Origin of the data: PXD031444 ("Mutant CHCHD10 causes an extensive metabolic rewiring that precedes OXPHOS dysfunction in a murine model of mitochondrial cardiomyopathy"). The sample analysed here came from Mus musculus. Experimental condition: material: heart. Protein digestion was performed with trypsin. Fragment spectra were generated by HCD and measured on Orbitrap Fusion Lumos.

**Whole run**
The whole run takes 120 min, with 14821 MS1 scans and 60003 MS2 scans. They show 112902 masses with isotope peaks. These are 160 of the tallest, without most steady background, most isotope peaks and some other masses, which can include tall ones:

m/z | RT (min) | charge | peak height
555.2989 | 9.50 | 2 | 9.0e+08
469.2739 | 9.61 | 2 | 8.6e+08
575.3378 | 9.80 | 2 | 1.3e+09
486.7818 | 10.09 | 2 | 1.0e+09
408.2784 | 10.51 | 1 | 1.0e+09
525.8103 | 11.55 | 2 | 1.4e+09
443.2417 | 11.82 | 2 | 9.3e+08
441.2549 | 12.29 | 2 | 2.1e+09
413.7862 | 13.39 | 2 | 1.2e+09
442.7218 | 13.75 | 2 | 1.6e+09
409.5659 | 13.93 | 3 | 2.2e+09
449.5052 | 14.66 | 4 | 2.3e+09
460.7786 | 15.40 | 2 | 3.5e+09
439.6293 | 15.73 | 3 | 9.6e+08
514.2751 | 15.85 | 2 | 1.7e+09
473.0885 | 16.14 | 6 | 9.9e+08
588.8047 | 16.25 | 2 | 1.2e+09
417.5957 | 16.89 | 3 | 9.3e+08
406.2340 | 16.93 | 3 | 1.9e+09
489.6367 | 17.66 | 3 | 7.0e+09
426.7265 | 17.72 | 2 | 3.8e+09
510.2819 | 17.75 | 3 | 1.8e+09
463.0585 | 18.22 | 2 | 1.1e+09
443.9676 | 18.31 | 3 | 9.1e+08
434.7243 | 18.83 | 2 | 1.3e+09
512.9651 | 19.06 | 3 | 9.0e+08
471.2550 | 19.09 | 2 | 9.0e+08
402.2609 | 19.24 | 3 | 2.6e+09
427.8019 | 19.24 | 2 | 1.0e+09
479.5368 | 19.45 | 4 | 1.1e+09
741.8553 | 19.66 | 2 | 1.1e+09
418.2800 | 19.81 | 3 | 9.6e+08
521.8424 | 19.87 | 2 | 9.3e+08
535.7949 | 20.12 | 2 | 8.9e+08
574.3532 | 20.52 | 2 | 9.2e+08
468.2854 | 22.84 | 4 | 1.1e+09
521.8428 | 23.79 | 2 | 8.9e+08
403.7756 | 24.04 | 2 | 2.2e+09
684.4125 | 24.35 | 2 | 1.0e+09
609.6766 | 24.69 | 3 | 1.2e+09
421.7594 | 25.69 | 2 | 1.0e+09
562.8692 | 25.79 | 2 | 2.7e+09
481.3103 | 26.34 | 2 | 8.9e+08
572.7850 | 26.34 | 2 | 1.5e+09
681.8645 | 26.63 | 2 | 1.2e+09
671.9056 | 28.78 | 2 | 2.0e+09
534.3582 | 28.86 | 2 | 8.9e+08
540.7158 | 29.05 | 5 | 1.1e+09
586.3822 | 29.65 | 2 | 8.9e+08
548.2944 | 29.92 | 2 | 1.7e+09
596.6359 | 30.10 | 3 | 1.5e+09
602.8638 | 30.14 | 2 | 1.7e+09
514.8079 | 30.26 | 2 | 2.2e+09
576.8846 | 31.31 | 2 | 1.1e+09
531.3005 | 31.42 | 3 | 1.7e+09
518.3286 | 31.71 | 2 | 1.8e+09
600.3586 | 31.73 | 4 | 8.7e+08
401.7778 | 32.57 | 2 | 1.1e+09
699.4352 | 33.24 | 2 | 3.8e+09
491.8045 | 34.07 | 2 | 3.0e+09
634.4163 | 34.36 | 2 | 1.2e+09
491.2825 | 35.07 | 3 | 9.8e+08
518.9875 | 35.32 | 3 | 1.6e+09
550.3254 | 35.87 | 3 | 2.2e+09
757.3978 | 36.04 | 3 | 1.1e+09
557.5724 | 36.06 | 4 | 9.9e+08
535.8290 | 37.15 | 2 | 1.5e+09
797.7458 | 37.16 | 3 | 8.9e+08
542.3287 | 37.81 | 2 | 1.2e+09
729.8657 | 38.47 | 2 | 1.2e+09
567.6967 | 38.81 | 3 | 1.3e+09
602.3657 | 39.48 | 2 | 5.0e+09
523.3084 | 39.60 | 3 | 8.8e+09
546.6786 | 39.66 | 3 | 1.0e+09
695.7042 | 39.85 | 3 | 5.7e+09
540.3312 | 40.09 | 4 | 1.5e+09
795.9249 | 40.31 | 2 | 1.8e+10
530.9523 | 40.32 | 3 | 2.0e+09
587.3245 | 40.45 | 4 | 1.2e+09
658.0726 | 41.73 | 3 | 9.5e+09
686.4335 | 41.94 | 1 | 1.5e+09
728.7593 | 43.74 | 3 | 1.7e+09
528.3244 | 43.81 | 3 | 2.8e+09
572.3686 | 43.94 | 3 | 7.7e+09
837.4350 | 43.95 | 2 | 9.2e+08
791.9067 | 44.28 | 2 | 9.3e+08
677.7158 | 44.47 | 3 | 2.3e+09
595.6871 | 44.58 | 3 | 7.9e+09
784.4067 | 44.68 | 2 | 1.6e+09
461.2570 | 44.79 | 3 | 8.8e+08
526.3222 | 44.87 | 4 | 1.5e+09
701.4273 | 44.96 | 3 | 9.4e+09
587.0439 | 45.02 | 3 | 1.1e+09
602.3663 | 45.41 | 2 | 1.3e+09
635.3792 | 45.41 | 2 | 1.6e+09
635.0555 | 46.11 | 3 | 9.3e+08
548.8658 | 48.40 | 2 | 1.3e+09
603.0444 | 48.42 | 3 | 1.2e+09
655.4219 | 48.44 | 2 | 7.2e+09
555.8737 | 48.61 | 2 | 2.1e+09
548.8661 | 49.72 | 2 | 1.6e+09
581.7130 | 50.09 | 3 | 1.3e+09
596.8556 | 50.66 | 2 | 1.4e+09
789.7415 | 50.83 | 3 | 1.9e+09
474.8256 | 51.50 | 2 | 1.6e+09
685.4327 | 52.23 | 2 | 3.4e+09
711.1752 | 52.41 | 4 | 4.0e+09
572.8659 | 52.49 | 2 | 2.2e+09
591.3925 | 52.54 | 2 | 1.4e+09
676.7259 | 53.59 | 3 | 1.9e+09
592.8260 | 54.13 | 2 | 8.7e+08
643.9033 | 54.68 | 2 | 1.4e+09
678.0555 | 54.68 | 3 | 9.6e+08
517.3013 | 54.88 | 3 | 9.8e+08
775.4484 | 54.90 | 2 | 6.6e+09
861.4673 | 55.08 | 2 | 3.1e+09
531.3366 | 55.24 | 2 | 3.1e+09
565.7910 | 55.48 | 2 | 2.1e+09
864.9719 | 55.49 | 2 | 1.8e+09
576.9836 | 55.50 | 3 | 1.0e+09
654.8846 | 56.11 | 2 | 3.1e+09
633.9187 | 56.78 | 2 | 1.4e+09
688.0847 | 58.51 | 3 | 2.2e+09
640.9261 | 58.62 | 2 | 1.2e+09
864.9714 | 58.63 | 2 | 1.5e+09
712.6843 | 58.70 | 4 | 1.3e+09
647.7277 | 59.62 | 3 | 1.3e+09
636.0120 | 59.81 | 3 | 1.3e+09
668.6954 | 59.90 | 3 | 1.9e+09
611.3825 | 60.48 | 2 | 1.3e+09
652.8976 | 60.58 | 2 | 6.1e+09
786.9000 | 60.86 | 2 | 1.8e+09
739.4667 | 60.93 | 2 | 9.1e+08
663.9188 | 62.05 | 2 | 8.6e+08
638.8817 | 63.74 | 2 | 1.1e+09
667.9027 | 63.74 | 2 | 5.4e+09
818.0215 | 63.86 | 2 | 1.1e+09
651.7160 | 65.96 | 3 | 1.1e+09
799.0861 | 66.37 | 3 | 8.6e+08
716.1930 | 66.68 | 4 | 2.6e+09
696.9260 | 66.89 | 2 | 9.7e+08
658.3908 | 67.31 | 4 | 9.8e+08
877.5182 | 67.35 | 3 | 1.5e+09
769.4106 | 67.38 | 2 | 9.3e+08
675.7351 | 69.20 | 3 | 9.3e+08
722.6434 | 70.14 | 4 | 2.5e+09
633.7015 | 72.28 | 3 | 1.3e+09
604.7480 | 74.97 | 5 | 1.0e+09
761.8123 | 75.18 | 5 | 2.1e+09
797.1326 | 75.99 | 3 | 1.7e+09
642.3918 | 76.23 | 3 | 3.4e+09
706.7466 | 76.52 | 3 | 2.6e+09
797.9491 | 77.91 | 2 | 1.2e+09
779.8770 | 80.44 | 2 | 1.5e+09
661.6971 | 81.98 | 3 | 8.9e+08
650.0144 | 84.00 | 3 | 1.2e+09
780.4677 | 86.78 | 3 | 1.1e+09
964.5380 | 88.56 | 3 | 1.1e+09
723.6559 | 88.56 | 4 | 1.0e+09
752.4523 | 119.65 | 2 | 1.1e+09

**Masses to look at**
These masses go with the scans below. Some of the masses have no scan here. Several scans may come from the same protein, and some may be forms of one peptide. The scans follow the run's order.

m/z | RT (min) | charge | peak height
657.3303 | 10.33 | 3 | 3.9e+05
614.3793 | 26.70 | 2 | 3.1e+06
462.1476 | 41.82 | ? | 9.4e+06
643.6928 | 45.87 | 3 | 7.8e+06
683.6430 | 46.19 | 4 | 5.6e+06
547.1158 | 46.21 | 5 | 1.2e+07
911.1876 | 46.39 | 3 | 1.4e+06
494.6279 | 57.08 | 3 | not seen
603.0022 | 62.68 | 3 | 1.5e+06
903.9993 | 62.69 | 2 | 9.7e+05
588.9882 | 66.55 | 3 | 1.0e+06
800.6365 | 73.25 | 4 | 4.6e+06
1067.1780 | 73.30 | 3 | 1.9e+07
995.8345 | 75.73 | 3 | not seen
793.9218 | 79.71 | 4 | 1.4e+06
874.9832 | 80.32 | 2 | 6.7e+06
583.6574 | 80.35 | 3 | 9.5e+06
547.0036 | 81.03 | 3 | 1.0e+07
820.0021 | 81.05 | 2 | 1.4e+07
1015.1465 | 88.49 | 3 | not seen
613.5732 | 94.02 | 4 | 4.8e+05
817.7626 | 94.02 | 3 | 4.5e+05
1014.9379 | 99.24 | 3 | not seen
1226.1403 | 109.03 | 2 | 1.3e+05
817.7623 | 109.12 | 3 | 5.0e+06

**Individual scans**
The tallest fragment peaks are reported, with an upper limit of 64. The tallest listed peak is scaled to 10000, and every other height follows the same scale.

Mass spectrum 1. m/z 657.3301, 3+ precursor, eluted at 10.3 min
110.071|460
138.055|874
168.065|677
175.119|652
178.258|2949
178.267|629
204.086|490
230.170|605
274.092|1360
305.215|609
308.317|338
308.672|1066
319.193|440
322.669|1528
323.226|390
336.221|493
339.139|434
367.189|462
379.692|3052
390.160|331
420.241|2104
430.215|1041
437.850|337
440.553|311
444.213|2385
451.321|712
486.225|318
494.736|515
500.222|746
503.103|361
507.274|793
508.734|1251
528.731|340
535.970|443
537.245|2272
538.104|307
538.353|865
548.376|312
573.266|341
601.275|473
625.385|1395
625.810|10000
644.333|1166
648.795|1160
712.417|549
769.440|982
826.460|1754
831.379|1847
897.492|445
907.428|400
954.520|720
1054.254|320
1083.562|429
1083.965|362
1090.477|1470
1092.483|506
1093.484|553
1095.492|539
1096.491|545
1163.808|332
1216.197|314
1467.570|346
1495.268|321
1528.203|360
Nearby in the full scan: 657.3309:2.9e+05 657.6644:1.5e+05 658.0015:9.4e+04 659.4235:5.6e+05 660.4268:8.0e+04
Ion assignments: y1 451.321 | y2 538.353 | y3 625.385 | y4 712.417 | y5 769.440 | y6 826.460 | y7 897.492 | y8 954.520 | y9 1083.562 | b1 420.241 | b2 507.274 | b3 644.333 | b3^2 322.669 | b4^2 379.692 | b5^2 444.213 | b6^2 508.734 | b7^2 537.245 | b9^2 601.275 | b6-17^2 500.222 | b7-17^2 528.731 | SHN internal 339.139 | H immonium 110.071 | whole tag 305.215
Sequence: (tmtpro)-DSHNEEGAGGSSSK(tmtpro) (prob. 99%)

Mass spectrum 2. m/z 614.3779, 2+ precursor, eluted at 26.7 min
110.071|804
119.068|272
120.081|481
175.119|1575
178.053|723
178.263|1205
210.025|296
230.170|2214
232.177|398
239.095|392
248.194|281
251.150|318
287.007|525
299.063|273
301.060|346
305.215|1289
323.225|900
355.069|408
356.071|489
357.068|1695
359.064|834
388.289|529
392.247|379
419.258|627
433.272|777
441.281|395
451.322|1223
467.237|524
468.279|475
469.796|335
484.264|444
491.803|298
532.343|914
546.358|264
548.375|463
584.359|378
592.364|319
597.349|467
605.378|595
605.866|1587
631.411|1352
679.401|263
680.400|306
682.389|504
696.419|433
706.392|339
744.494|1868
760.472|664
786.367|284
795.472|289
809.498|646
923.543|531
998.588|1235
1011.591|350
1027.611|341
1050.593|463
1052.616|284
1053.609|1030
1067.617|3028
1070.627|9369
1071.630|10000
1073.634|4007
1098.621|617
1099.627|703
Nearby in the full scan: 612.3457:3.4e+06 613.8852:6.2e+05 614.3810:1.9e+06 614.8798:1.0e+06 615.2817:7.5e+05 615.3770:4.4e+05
Ion assignments: y1 175.119 | y4 484.264 | y5 597.349 | y6 696.419 | y7 809.498 | b1 419.258 | b2 532.343 | b3 631.411 | b4 744.494 | b5^2 441.281 | b6^2 491.803 | y4-17 467.237 | prec-18^2 605.378 | prec-17^2 605.866 | H immonium 110.071 | whole tag 305.215
Sequence: (tmtpro)-NLVLHTAR (prob. 99%)

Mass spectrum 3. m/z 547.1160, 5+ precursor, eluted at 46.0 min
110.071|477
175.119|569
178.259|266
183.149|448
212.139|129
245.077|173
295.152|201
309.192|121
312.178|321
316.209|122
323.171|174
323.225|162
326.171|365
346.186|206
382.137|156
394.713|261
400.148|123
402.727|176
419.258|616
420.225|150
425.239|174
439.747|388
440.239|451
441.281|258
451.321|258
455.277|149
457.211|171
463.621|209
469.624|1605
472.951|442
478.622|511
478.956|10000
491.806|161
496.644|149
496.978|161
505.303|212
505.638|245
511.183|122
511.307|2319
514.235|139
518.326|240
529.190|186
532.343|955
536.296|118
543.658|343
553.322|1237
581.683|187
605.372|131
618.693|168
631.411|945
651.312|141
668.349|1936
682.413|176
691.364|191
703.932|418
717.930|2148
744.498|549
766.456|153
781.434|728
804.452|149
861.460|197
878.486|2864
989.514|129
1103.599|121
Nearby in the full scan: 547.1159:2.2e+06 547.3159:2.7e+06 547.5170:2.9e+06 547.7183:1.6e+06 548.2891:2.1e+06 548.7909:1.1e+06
Compared with scan 2, this peptide measures about 1503.80 Da heavier. The peaks in common include that scan's b1, b2, b3, b4, b5^2, b6^2 and y1.
Ion assignments: y1 175.119 | y2 312.178 | y3 440.239 | y4 553.322 | y5 668.349 | y6 781.434 | y7 878.486 | y7^2 439.747 | y9 1103.599 | b1 419.258 | b2 532.343 | b3 631.411 | b4 744.498 | b5^2 441.281 | b6^2 491.806 | b8^2 605.372 | b10^2 682.413 | b10^3 455.277 | b11^2 717.930 | b11^3 478.956 | b12^2 766.456 | b12^3 511.307 | b13^3 543.658 | b15^3 618.693 | y2-17 295.152 | y4-17 536.296 | y7-17 861.460 | y8-17 989.514 | PPQ internal 323.171 | PLD internal 326.171 | PPPQ internal 420.225 | H immonium 110.071
Sequence: (tmtpro)-NLVLHTARPGAPPPQPLDLQHR (prob. 99%)

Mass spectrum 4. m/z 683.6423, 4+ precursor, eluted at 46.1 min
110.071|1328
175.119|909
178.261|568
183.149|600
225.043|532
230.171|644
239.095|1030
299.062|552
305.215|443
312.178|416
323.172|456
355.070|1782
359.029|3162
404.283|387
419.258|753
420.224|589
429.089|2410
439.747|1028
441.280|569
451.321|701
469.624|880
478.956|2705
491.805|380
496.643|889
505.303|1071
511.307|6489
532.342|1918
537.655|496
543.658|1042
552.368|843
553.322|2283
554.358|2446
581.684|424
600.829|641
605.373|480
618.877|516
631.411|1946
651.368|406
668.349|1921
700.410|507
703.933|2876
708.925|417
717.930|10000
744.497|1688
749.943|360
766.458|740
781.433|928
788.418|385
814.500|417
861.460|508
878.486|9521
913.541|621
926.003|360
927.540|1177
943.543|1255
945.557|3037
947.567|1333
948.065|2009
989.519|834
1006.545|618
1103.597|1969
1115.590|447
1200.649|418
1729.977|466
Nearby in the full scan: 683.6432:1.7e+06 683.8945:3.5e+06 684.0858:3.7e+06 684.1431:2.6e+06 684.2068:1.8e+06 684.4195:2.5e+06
Same neutral mass as scan 3, at another charge and at about the same time. Shared peaks include scan 3's y1, y2, y4, y5, y6, y7, y7^2 and y9.
Ion assignments: y1 175.119 | y2 312.178 | y4 553.322 | y5 668.349 | y6 781.433 | y7 878.486 | y7^2 439.747 | y8 1006.545 | y9 1103.597 | y10 1200.649 | y10^2 600.829 | y17^2 926.003 | b1 419.258 | b2 532.342 | b3 631.411 | b4 744.497 | b5^2 441.280 | b6^2 491.805 | b8^2 605.373 | b11^2 717.930 | b11^3 478.956 | b12^2 766.458 | b12^3 511.307 | b13^3 543.658 | b15^2 927.540 | y7-17 861.460 | y8-17 989.519 | b11-18^2 708.925 | PPQ internal 323.172 | PPPQ internal 420.224 | H immonium 110.071 | whole tag 305.215
Sequence: (tmtpro)-NLVLHTARPGAPPPQPLDLQHR (prob. 99%)

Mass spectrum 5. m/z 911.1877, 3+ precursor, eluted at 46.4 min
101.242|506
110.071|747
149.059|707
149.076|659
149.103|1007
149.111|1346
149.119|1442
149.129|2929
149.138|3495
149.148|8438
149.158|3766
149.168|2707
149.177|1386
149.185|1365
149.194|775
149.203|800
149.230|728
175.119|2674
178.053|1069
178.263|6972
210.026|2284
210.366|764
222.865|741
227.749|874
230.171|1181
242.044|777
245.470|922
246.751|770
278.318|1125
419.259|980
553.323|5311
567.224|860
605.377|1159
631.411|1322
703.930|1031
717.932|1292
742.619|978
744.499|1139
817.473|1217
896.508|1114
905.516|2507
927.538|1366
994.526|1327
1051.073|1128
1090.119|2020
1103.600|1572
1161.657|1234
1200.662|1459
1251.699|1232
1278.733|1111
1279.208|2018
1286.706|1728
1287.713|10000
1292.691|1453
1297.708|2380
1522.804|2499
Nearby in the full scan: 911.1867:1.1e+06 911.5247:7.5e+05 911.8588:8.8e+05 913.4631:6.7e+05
Same neutral mass as scan 4, in a different charge state and at about the same time. Shared peaks include scan 4's b4, b8^2, b11^2, b15^2, y1, y4, y9 and y10.
Ion assignments: y1 175.119 | y4 553.323 | y9 1103.600 | y10 1200.662 | y11 1297.708 | y14 1522.804 | y18^2 994.526 | y19^2 1051.073 | b1 419.259 | b3 631.411 | b4 744.499 | b8^2 605.377 | b11^2 717.932 | b15^2 927.538 | b18^2 1090.119 | b21^2 1279.208 | prec-17^3 905.516 | H immonium 110.071
Sequence: (tmtpro)-NLVLHTARPGAPPPQPLDLQHR (prob. 90%)

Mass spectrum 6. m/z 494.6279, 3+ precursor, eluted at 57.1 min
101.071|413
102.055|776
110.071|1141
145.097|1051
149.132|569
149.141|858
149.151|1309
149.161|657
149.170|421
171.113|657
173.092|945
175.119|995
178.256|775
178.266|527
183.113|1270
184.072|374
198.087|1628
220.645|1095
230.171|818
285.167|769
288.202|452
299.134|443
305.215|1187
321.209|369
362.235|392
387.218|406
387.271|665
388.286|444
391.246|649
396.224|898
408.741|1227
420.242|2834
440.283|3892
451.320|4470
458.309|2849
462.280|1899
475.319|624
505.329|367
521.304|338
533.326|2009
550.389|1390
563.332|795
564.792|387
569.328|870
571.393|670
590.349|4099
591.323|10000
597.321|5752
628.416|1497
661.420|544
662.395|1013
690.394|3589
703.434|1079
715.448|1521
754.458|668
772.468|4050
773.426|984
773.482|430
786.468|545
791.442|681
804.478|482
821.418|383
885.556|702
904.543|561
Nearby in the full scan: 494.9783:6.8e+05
Ion assignments: y1 175.119 | y2 288.202 | y3 387.271 | y4 458.309 | y5 571.393 | y6 628.416 | y7 715.448 | y8 772.468 | y9 885.556 | b2 597.321 | y8-18 754.458 | a1 440.283 | a2 569.328 | E immonium 102.055 | whole tag 305.215
Sequence: (tmtpro)-YELGSGLAVLR (prob. 99%)

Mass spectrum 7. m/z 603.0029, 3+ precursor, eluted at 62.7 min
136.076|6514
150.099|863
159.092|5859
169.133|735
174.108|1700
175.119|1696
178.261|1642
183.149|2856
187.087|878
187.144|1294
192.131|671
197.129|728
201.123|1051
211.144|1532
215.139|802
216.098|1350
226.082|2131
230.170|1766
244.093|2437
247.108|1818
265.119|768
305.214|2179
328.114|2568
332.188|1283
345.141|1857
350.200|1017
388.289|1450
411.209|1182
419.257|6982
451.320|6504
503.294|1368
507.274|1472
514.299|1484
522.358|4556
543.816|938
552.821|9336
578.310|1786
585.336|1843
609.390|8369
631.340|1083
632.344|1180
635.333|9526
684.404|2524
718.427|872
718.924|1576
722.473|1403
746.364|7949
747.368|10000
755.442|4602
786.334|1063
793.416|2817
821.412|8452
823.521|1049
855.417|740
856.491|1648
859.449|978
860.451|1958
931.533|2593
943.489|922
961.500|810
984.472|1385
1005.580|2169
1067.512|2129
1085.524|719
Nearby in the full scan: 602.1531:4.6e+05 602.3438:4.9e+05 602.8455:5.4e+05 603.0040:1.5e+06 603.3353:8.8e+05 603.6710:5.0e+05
Ion assignments: y1 451.320 | y2 522.358 | y3 609.390 | y4 722.473 | y5 823.521 | b2 507.274 | b3 578.310 | b4 635.333 | b5 821.412 | b6 984.472 | b7 1085.524 | b7-18 1067.512 | a5 793.416 | DAG internal 244.093 | Y immonium 136.076 | W immonium 159.092 | whole tag 305.214
Sequence: (tmtpro)-SDAGWYTLSAK(tmtpro) (prob. 99%)

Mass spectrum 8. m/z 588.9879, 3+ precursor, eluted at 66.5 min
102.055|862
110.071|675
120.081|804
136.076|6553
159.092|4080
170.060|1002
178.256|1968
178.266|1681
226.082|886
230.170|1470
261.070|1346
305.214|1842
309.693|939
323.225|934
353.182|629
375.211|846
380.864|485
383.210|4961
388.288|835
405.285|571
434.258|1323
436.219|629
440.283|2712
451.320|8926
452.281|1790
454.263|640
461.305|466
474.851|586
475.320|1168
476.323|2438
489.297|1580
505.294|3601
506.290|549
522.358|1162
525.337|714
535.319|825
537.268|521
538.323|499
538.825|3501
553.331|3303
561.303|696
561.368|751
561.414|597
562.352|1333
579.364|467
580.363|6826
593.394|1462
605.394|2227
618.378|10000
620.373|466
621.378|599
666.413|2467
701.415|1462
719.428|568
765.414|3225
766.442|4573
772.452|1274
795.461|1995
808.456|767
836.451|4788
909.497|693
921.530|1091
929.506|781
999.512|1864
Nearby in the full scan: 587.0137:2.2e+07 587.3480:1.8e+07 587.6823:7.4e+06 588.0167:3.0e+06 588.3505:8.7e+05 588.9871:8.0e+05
Ion assignments: y1 451.320 | y2 580.363 | y3 766.442 | y4 929.506 | b1 434.258 | b2 505.294 | b3 618.378 | b4 765.414 | b5 836.451 | b6 999.512 | y2-18 562.352 | y3-17^2 375.211 | b4-64 701.415 | b5-64 772.452 | a5 808.456 | E immonium 102.055 | Y immonium 136.076 | W immonium 159.092 | whole tag 305.214
Sequence: (tmtpro)-EALM(ox)AYWEK(tmtpro) (prob. 99%)

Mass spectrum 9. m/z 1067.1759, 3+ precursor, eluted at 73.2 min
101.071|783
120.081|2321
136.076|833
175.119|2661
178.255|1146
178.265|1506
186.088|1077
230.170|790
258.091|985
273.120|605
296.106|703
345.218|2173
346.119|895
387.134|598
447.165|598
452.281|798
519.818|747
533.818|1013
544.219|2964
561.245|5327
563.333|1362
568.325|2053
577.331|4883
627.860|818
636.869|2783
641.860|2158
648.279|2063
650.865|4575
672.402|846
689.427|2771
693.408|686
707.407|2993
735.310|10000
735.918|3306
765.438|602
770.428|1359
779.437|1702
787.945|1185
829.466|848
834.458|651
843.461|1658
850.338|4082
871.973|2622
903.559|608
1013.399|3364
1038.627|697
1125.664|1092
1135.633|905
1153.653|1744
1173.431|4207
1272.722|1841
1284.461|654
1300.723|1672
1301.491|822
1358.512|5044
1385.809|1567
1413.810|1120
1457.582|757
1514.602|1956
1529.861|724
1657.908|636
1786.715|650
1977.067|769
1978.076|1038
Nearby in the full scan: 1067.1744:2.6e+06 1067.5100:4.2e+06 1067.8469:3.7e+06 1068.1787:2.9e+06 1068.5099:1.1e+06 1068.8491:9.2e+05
Ion assignments: y1 175.119 | y4 561.245 | y5 648.279 | y6 735.310 | y7 850.338 | y8 1013.399 | y9 1173.431 | y10 1301.491 | y11 1358.512 | y12 1457.582 | y13 1514.602 | y16 1786.715 | b3 689.427 | b3^2 345.218 | b5 903.559 | b5^2 452.281 | b6^2 533.818 | b7 1153.653 | b7^2 577.331 | b8 1300.723 | b8^2 650.865 | b9 1413.810 | b9^2 707.407 | b10^2 735.918 | b11^2 779.437 | b12^2 843.461 | b13^2 871.973 | y3-17 447.165 | y4-17 544.219 | y10-17 1284.461 | b3-17 672.402 | b7-18^2 568.325 | b8-18^2 641.860 | b11-18^2 770.428 | b12-18^2 834.458 | a7 1125.664 | a8 1272.722 | a9 1385.809 | QG internal 186.088 | PC(cam) internal 258.091 | GSQ internal 273.120 | GQC(cam) internal 346.119 | PC(cam)E internal 387.134 | Q immonium 101.071 | F immonium 120.081 | Y immonium 136.076
Sequence: (tmtpro)-RLDLTYSFLGSQGVGQC(cam)YDSSPC(cam)ER (prob. 99%)

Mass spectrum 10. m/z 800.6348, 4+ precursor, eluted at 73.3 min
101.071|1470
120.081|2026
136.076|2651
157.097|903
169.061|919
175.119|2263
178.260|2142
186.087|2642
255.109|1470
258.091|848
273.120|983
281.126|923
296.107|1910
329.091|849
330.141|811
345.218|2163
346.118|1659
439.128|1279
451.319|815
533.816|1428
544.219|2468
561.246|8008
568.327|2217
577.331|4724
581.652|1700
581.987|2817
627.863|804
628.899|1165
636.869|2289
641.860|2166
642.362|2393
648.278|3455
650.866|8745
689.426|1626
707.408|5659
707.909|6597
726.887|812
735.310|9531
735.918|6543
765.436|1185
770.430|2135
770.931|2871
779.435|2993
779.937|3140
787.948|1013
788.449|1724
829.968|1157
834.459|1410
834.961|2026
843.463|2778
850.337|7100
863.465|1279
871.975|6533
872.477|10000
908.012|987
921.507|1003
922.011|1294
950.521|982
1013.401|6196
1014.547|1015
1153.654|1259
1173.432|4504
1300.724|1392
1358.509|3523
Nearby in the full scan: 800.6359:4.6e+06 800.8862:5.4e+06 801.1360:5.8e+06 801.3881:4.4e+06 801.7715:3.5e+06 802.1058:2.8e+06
Same neutral mass as scan 9, at another charge and at about the same time. Shared peaks include that scan's y1, y4, y5, y6, y7, y8, y9 and y11.
Ion assignments: y1 175.119 | y4 561.246 | y4^2 281.126 | y5 648.278 | y6 735.310 | y7 850.337 | y8 1013.401 | y9 1173.432 | y11 1358.509 | b3 689.426 | b3^2 345.218 | b6^2 533.816 | b7 1153.654 | b7^2 577.331 | b8 1300.724 | b8^2 650.866 | b9^2 707.408 | b10^2 735.918 | b11^2 779.435 | b12^2 843.463 | b13^2 871.975 | b14^2 921.507 | y4-17 544.219 | b7-18^2 568.327 | b8-18^2 641.860 | b11-18^2 770.430 | b12-18^2 834.459 | b13-17^2 863.465 | GV internal 157.097 | QG internal 186.087 | GSQ-18 internal 255.109 | PC(cam) internal 258.091 | GSQ internal 273.120 | GSQG internal 330.141 | GQC(cam) internal 346.118 | C(cam)YD internal 439.128 | Q immonium 101.071 | F immonium 120.081 | Y immonium 136.076 | b8-18^2 iso1 642.362 | b9^2 iso1 707.909 | b11-18^2 iso1 770.931 | b11^2 iso1 779.937 | b12-18^2 iso1 834.961 | b13^2 iso1 872.477 | b14^2 iso1 922.011
Sequence: (tmtpro)-RLDLTYSFLGSQGVGQC(cam)YDSSPC(cam)ER (prob. 99%)

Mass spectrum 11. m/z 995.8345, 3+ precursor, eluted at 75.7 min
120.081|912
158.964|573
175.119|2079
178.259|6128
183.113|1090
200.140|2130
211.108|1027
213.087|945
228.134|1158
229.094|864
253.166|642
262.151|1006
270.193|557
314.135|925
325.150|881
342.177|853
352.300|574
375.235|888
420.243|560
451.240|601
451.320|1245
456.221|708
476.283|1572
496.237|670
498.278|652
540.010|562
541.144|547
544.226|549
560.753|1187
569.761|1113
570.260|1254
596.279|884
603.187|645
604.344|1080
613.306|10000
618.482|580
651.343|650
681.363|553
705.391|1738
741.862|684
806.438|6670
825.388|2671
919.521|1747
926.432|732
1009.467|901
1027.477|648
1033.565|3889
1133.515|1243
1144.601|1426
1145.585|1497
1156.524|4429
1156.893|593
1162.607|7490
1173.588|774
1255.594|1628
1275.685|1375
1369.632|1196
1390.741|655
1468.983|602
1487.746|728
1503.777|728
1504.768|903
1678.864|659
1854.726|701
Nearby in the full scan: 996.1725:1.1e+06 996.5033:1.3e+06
Ion assignments: y1 175.119 | y2 262.151 | y3 375.235 | y4 476.283 | y5 604.344 | y6 705.391 | y7 806.438 | y8 919.521 | y9 1033.565 | y10 1162.607 | y11 1275.685 | y13 1503.777 | b2 270.193 | b4 498.278 | b5 613.306 | b7 825.388 | b8 926.432 | b9 1027.477 | b10 1156.524 | b11 1255.594 | b12 1369.632 | b13^2 741.862 | y10-18 1144.601 | y10-17 1145.585 | b2-17 253.166 | b5-17 596.279 | b9-18 1009.467 | b10-18^2 569.761 | NL-28 internal 200.140 | DP internal 213.087 | NL internal 228.134 | NN internal 229.094 | PDT internal 314.135 | NLN internal 342.177 | NLNN internal 456.221 | PDTTE internal 544.226 | b10-18^2 iso1 570.260 | y13 iso1 1504.768
Sequence: IRNNDPDTTEVNLNNIENITTQTLSR (prob. 99%)

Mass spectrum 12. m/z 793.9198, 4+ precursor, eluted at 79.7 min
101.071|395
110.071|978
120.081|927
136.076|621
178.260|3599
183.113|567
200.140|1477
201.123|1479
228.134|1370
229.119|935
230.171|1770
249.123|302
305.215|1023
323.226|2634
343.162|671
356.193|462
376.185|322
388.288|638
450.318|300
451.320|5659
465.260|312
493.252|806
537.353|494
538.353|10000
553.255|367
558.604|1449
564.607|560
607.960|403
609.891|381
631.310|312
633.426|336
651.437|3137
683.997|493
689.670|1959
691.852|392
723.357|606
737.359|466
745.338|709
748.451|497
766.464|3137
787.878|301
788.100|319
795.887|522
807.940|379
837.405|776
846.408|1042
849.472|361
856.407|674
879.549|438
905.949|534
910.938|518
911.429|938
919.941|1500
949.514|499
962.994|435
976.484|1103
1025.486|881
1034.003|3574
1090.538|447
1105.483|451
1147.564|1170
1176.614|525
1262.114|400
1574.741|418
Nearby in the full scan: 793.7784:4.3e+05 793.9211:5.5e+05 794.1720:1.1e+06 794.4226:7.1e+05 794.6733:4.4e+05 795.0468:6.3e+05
Ion assignments: y1 451.320 | y2 538.353 | y3 651.437 | y4 766.464 | y5 879.549 | b10^2 795.887 | b11^2 846.408 | b11^3 564.607 | b12^2 919.941 | b13^2 976.484 | b14^2 1034.003 | b14^3 689.670 | b15^2 1090.538 | b16^2 1147.564 | y3-18 633.426 | y4-18 748.451 | b11-18^2 837.405 | b12-18^2 910.938 | b12-17^2 911.429 | b14-17^2 1025.486 | LS-18 internal 183.113 | LN-28 internal 200.140 | LS internal 201.123 | LN internal 228.134 | LD internal 229.119 | TF internal 249.123 | DLN internal 343.162 | FLD internal 376.185 | Q immonium 101.071 | H immonium 110.071 | F immonium 120.081 | Y immonium 136.076 | whole tag 305.215
Sequence: (tmtpro)-NLQHHDYNTYTFLDLNLDLSK(tmtpro) (prob. 99%)

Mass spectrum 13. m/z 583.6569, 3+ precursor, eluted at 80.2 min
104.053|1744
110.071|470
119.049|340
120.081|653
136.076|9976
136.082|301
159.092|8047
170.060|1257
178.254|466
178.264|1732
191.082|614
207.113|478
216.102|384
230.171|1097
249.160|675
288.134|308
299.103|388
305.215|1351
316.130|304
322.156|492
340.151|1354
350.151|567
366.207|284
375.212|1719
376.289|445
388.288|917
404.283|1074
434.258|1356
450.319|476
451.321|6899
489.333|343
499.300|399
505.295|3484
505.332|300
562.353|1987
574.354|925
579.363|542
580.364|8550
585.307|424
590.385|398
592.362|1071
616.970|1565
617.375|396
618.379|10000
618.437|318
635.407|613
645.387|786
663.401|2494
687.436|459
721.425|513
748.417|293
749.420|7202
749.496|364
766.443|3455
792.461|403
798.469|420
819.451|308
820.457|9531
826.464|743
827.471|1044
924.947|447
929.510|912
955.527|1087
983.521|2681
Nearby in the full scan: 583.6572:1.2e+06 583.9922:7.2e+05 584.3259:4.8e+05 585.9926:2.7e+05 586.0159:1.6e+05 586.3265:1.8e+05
Compared with scan 8, the neutral mass is about 15.99 Da lighter. Shared peaks include scan 8's b1, b2, b3, y1, y2, y3 and y4. Shifted by that mass: that scan's b4 to 749.420, b5 to 820.457, b6 to 983.521.
Ion assignments: y1 451.321 | y2 580.364 | y3 766.443 | y4 929.510 | b1 434.258 | b2 505.295 | b3 618.379 | b4 749.420 | b5 820.457 | b6 983.521 | y2-18 562.353 | y3-17^2 375.212 | a3 590.385 | a4 721.425 | a5 792.461 | a6 955.527 | WE-28 internal 288.134 | WE internal 316.130 | YW-28 internal 322.156 | YW internal 350.151 | M immonium 104.053 | Y immonium 136.076 | W immonium 159.092 | whole tag 305.215
Sequence: (tmtpro)-EALMAYWEK(tmtpro) (prob. 99%)

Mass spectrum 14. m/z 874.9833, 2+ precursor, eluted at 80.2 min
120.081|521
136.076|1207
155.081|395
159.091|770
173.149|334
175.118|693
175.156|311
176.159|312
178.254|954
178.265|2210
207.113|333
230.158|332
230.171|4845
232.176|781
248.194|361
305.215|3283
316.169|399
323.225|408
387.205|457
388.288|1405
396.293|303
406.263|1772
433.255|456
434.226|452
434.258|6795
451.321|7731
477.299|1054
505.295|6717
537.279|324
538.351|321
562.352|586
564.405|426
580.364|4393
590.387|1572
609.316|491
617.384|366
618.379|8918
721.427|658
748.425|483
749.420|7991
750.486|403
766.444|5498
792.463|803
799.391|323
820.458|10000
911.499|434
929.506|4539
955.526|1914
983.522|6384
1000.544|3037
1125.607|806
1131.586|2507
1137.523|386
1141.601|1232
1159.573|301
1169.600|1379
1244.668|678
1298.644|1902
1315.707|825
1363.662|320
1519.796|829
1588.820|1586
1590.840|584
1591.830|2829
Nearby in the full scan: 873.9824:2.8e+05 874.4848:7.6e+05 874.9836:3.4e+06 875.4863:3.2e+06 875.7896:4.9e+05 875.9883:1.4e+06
Same neutral mass as scan 13, in a different charge state and at about the same time. Recurring here: scan 13's b3, b4, b5, b6, y1, y2, y3 and y4.
Ion assignments: y1 451.321 | y2 580.364 | y3 766.444 | y4 929.506 | y5 1000.544 | y6 1131.586 | y7 1244.668 | y8 1315.707 | b1 434.258 | b2 505.295 | b3 618.379 | b4 749.420 | b5 820.458 | b6 983.522 | b7 1169.600 | b8 1298.644 | y2-18 562.352 | y3-18 748.425 | y4-18 911.499 | a1 406.263 | a2 477.299 | a3 590.387 | a4 721.427 | a5 792.463 | a6 955.526 | a7 1141.601 | ALM internal 316.169 | ALMA internal 387.205 | Y immonium 136.076 | W immonium 159.091 | whole tag 305.215
Sequence: (tmtpro)-EALMAYWEK(tmtpro) (prob. 99%)

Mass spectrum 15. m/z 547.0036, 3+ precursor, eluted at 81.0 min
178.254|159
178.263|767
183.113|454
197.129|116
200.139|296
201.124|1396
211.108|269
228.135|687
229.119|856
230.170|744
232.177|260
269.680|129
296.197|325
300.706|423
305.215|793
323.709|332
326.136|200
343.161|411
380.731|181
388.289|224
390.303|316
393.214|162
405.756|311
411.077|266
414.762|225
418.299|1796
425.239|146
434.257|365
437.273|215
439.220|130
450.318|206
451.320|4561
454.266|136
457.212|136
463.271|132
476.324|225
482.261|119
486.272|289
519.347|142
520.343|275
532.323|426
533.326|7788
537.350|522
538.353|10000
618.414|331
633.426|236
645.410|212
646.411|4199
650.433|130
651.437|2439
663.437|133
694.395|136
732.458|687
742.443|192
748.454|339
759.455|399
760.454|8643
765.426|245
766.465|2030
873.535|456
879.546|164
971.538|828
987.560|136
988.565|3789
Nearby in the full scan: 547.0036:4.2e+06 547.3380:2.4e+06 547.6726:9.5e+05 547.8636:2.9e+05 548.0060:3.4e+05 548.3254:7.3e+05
Compared with scan 12, this peptide measures about 1533.66 Da lighter. Recurring here: that scan's y1, y2, y3, y4 and y5.
Ion assignments: y1 451.320 | y2 538.353 | y2^2 269.680 | y3 651.437 | y4 766.465 | y5 879.546 | b1 418.299 | b2 533.326 | b3 646.411 | b4 760.454 | b5 873.535 | b6 988.565 | y2-18 520.343 | y3-18 633.426 | y4-18 748.454 | b4-18 742.443 | b6-17 971.538 | a1 390.303 | a3 618.414 | a4 732.458 | LS-18 internal 183.113 | LN-28 internal 200.139 | LS internal 201.124 | LN internal 228.135 | DL internal 229.119 | DLN internal 343.161 | whole tag 305.215
Sequence: (tmtpro)-LDLNLDLSK(tmtpro) (prob. 99%)

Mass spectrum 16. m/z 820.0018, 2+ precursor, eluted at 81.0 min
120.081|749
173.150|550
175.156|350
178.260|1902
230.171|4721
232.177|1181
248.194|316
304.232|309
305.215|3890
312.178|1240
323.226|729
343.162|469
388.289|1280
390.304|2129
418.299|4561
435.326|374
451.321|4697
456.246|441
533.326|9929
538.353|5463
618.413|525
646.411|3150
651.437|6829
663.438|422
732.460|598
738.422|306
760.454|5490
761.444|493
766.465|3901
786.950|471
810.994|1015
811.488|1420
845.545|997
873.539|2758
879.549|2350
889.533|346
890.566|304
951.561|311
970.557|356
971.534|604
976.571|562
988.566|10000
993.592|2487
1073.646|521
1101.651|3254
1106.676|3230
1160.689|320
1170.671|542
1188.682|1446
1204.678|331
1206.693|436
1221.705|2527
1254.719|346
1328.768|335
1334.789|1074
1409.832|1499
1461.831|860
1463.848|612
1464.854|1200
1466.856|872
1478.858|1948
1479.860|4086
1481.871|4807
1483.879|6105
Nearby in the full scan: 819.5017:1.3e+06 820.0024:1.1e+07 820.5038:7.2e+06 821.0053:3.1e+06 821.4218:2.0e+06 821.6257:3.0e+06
The same neutral mass as scan 15, in a different charge state and at about the same time. The peaks in common include scan 15's b4, b5, b6, y1, y2, y3, y4 and y5.
Ion assignments: y1 451.321 | y2 538.353 | y3 651.437 | y4 766.465 | y5 879.549 | y6 993.592 | y7 1106.676 | y8 1221.705 | b1 418.299 | b2 533.326 | b3 646.411 | b4 760.454 | b5 873.539 | b6 988.566 | b7 1101.651 | b8 1188.682 | y6-17 976.571 | y8-17 1204.678 | b6-18 970.557 | b6-17 971.534 | b8-18 1170.671 | a1 390.304 | a3 618.413 | a4 732.460 | a5 845.545 | a8 1160.689 | prec-18^2 810.994 | prec-17^2 811.488 | DLN internal 343.162 | DLNL internal 456.246 | whole tag 305.215
Sequence: (tmtpro)-LDLNLDLSK(tmtpro) (prob. 99%)

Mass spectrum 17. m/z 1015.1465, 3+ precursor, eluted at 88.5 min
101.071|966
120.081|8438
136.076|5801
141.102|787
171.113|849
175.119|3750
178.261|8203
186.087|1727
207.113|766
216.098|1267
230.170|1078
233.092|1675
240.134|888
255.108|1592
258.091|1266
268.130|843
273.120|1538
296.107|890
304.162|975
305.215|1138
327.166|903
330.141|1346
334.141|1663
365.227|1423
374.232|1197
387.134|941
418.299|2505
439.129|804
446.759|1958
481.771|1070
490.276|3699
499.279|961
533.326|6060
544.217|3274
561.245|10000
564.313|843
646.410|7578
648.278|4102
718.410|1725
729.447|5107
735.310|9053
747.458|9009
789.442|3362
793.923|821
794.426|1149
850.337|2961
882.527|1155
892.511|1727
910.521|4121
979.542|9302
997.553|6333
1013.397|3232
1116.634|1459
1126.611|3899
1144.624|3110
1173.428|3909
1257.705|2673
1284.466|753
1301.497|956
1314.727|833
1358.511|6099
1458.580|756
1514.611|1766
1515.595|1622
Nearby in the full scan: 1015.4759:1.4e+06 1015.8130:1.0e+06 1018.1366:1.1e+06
Against scan 9, this peptide measures about 156.09 Da lighter. The peaks in common include scan 9's y5, y6, y7, y8, y9, y10, y11 and y13. Shifted by that mass: that scan's b3 to 533.326 (b2 here), b5 to 747.458 (b4 here), b7 to 997.553 (b6 here), b8 to 1144.624 (b7 here), b9 to 1257.705 (b8 here).
Ion assignments: y1 175.119 | y2 304.162 | y4 561.245 | y5 648.278 | y6 735.310 | y7 850.337 | y8 1013.397 | y9 1173.428 | y10 1301.497 | y11 1358.511 | y13 1514.611 | b1 418.299 | b2 533.326 | b3 646.410 | b4 747.458 | b5 910.521 | b6 997.553 | b7 1144.624 | b8 1257.705 | b9 1314.727 | y4-17 544.217 | y10-17 1284.466 | b4-18 729.447 | b5-18 892.511 | b6-18 979.542 | b7-18 1126.611 | a5 882.527 | a7 1116.634 | LG internal 171.113 | QG internal 186.087 | SQ internal 216.098 | GSQ-18 internal 255.108 | PC(cam) internal 258.091 | GSQ internal 273.120 | GSQG internal 330.141 | PC(cam)E internal 387.134 | C(cam)YD internal 439.129 | Q immonium 101.071 | F immonium 120.081 | Y immonium 136.076 | whole tag 305.215
Sequence: (tmtpro)-LDLTYSFLGSQGVGQC(cam)YDSSPC(cam)ER (prob. 99%)

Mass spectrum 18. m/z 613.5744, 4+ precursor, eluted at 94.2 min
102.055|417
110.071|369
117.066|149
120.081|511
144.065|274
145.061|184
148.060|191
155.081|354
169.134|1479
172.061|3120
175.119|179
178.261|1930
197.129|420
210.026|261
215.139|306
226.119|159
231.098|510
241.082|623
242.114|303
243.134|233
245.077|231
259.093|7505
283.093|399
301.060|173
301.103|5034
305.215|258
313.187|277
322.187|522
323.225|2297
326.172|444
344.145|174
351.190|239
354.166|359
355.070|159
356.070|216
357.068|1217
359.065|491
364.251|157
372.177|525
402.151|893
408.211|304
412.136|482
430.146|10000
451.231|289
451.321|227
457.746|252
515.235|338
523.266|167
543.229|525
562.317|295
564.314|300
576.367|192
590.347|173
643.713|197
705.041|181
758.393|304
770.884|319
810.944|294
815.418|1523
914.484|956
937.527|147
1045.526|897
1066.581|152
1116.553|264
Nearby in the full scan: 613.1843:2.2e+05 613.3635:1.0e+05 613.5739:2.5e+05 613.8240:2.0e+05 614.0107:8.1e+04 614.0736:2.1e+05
Ion assignments: y1 175.119 | y2 322.187 | y3 451.231 | y3^2 226.119 | y4 564.314 | y5^2 351.190 | y6 758.393 | y7 815.418 | y7^2 408.211 | y8 914.484 | y8^2 457.746 | y9 1045.526 | y9^2 523.266 | y10 1116.553 | a1 364.251 | E immonium 102.055 | H immonium 110.071 | F immonium 120.081 | whole tag 305.215
Sequence: (tmtpro)-SGPVEDFVSLAMVGGHLEFR (prob. 90%)

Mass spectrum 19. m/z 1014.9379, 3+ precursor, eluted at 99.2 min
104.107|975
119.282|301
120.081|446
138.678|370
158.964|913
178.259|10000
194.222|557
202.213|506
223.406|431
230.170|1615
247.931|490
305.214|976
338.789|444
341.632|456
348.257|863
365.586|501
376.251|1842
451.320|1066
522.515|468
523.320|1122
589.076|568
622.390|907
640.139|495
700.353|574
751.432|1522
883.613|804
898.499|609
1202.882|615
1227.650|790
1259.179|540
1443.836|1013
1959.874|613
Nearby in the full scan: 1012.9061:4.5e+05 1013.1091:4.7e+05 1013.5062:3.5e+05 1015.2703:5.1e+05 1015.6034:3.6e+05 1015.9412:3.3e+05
Ion assignments: y1 451.320 | y2 883.613 | b1 376.251 | b2 523.320 | b3 622.390 | b4 751.432 | b5 898.499 | b8 1227.650 | a1 348.257 | F immonium 120.081 | whole tag 305.214
Sequence: (tmtpro)-AFVEFLTDEIK(tmtpro)EEK(tmtpro)K(tmtpro) (prob. 99%)

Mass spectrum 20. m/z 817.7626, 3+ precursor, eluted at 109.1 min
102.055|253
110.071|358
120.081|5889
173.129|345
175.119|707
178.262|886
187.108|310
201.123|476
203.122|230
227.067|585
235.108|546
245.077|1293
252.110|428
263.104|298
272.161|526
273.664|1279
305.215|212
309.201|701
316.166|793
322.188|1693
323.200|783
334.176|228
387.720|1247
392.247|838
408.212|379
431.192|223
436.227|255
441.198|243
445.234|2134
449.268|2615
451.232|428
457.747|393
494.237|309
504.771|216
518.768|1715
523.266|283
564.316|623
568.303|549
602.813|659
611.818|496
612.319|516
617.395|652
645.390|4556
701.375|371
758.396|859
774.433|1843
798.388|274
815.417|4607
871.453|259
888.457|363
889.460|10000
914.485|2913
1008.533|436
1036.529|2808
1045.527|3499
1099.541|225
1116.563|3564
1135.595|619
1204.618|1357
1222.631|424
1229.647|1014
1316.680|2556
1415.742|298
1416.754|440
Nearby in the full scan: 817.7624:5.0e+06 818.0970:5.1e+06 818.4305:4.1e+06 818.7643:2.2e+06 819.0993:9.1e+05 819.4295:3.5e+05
Same neutral mass as scan 18, in a different charge state, but 15 min later. Shared peaks include scan 18's y6, y7, y7^2, y8, y8^2, y9, y9^2 and y10.
Ion assignments: y1 175.119 | y2 322.188 | y3 451.232 | y4 564.316 | y5 701.375 | y6 758.396 | y7 815.417 | y7^2 408.212 | y8 914.485 | y8^2 457.747 | y9 1045.527 | y9^2 523.266 | y10 1116.563 | y11 1229.647 | y12 1316.680 | y13 1415.742 | b1 392.247 | b2 449.268 | b4 645.390 | b5 774.433 | b6 889.460 | b7 1036.529 | b8 1135.595 | b9 1222.631 | y7-17 798.388 | y10-17 1099.541 | b6-18 871.453 | b9-18 1204.618 | a4 617.395 | a7 1008.533 | SL-28 internal 173.129 | VS internal 187.108 | SL internal 201.123 | ED-18 internal 227.067 | DF-28 internal 235.108 | ED internal 245.077 | GGH internal 252.110 | DF internal 263.104 | SLA internal 272.161 | FVS-18 internal 316.166 | FVS internal 334.176 | PVED internal 441.198 | E immonium 102.055 | H immonium 110.071 | F immonium 120.081 | whole tag 305.215 | y13 iso1 1416.754
Sequence: (tmtpro)-SGPVEDFVSLAMVGGHLEFR (prob. 99%)

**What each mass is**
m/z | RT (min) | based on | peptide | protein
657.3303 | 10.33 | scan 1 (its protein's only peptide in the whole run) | (tmtpro)-DSHNEEGAGGSSSK(tmtpro) | Inpp4b (rests on one peptide)
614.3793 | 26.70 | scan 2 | (tmtpro)-NLVLHTAR | Hspg2
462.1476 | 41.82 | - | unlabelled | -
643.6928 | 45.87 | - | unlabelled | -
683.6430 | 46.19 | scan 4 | (tmtpro)-NLVLHTARPGAPPPQPLDLQHR | Hspg2
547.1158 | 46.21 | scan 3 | (tmtpro)-NLVLHTARPGAPPPQPLDLQHR | Hspg2
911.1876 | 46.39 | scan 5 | (tmtpro)-NLVLHTARPGAPPPQPLDLQHR | Hspg2
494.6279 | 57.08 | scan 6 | (tmtpro)-YELGSGLAVLR | Hspg2
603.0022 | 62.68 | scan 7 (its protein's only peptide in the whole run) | (tmtpro)-SDAGWYTLSAK(tmtpro) | Mypn (rests on one peptide)
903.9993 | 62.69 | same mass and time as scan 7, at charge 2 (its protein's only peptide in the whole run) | (tmtpro)-SDAGWYTLSAK(tmtpro) | Mypn (rests on one peptide)
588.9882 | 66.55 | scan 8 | (tmtpro)-EALM(ox)AYWEK(tmtpro) | Lmod2
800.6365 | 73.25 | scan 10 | (tmtpro)-RLDLTYSFLGSQGVGQC(cam)YDSSPC(cam)ER | Hspg2
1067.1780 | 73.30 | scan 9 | (tmtpro)-RLDLTYSFLGSQGVGQC(cam)YDSSPC(cam)ER | Hspg2
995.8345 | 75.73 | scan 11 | IRNNDPDTTEVNLNNIENITTQTLSR | Lmod2
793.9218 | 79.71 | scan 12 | (tmtpro)-NLQHHDYNTYTFLDLNLDLSK(tmtpro) | Ndufv3
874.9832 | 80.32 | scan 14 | (tmtpro)-EALMAYWEK(tmtpro) | Lmod2
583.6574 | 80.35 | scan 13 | (tmtpro)-EALMAYWEK(tmtpro) | Lmod2
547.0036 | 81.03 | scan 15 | (tmtpro)-LDLNLDLSK(tmtpro) | Ndufv3
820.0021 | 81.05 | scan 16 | (tmtpro)-LDLNLDLSK(tmtpro) | Ndufv3
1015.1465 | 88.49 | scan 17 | (tmtpro)-LDLTYSFLGSQGVGQC(cam)YDSSPC(cam)ER | Hspg2
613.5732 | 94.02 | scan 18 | (tmtpro)-SGPVEDFVSLAMVGGHLEFR | Hspg2
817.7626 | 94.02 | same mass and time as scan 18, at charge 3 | (tmtpro)-SGPVEDFVSLAMVGGHLEFR | Hspg2
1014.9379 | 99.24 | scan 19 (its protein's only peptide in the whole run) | (tmtpro)-AFVEFLTDEIK(tmtpro)EEK(tmtpro)K(tmtpro) | C1qbp (rests on one peptide)
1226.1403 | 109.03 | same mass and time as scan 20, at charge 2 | (tmtpro)-SGPVEDFVSLAMVGGHLEFR | Hspg2
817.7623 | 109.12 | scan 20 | (tmtpro)-SGPVEDFVSLAMVGGHLEFR | Hspg2

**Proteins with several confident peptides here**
- Scans 2, 3, 4, 5, 6, 9, 10, 17, 18 and 20: 6 peptides of Basement membrane-specific heparan sulfate proteoglycan core protein (Hspg2, Q05793). These scans cover residues 3290-3320, 3403-3427 and 3674-3695 of its 3707 residues.
- Scans 8, 11, 13 and 14: 2 peptides of Leiomodin-2 (Lmod2, Q3UHZ5). These scans cover residues 67-75 and 213-238 of its 550 residues.
- Scans 12, 15 and 16: 2 peptides of NADH dehydrogenase (Ubiquinone) flavoprotein 3 (Ndufv3, Q91WP8). These scans cover residues 434-454 of its 469 residues.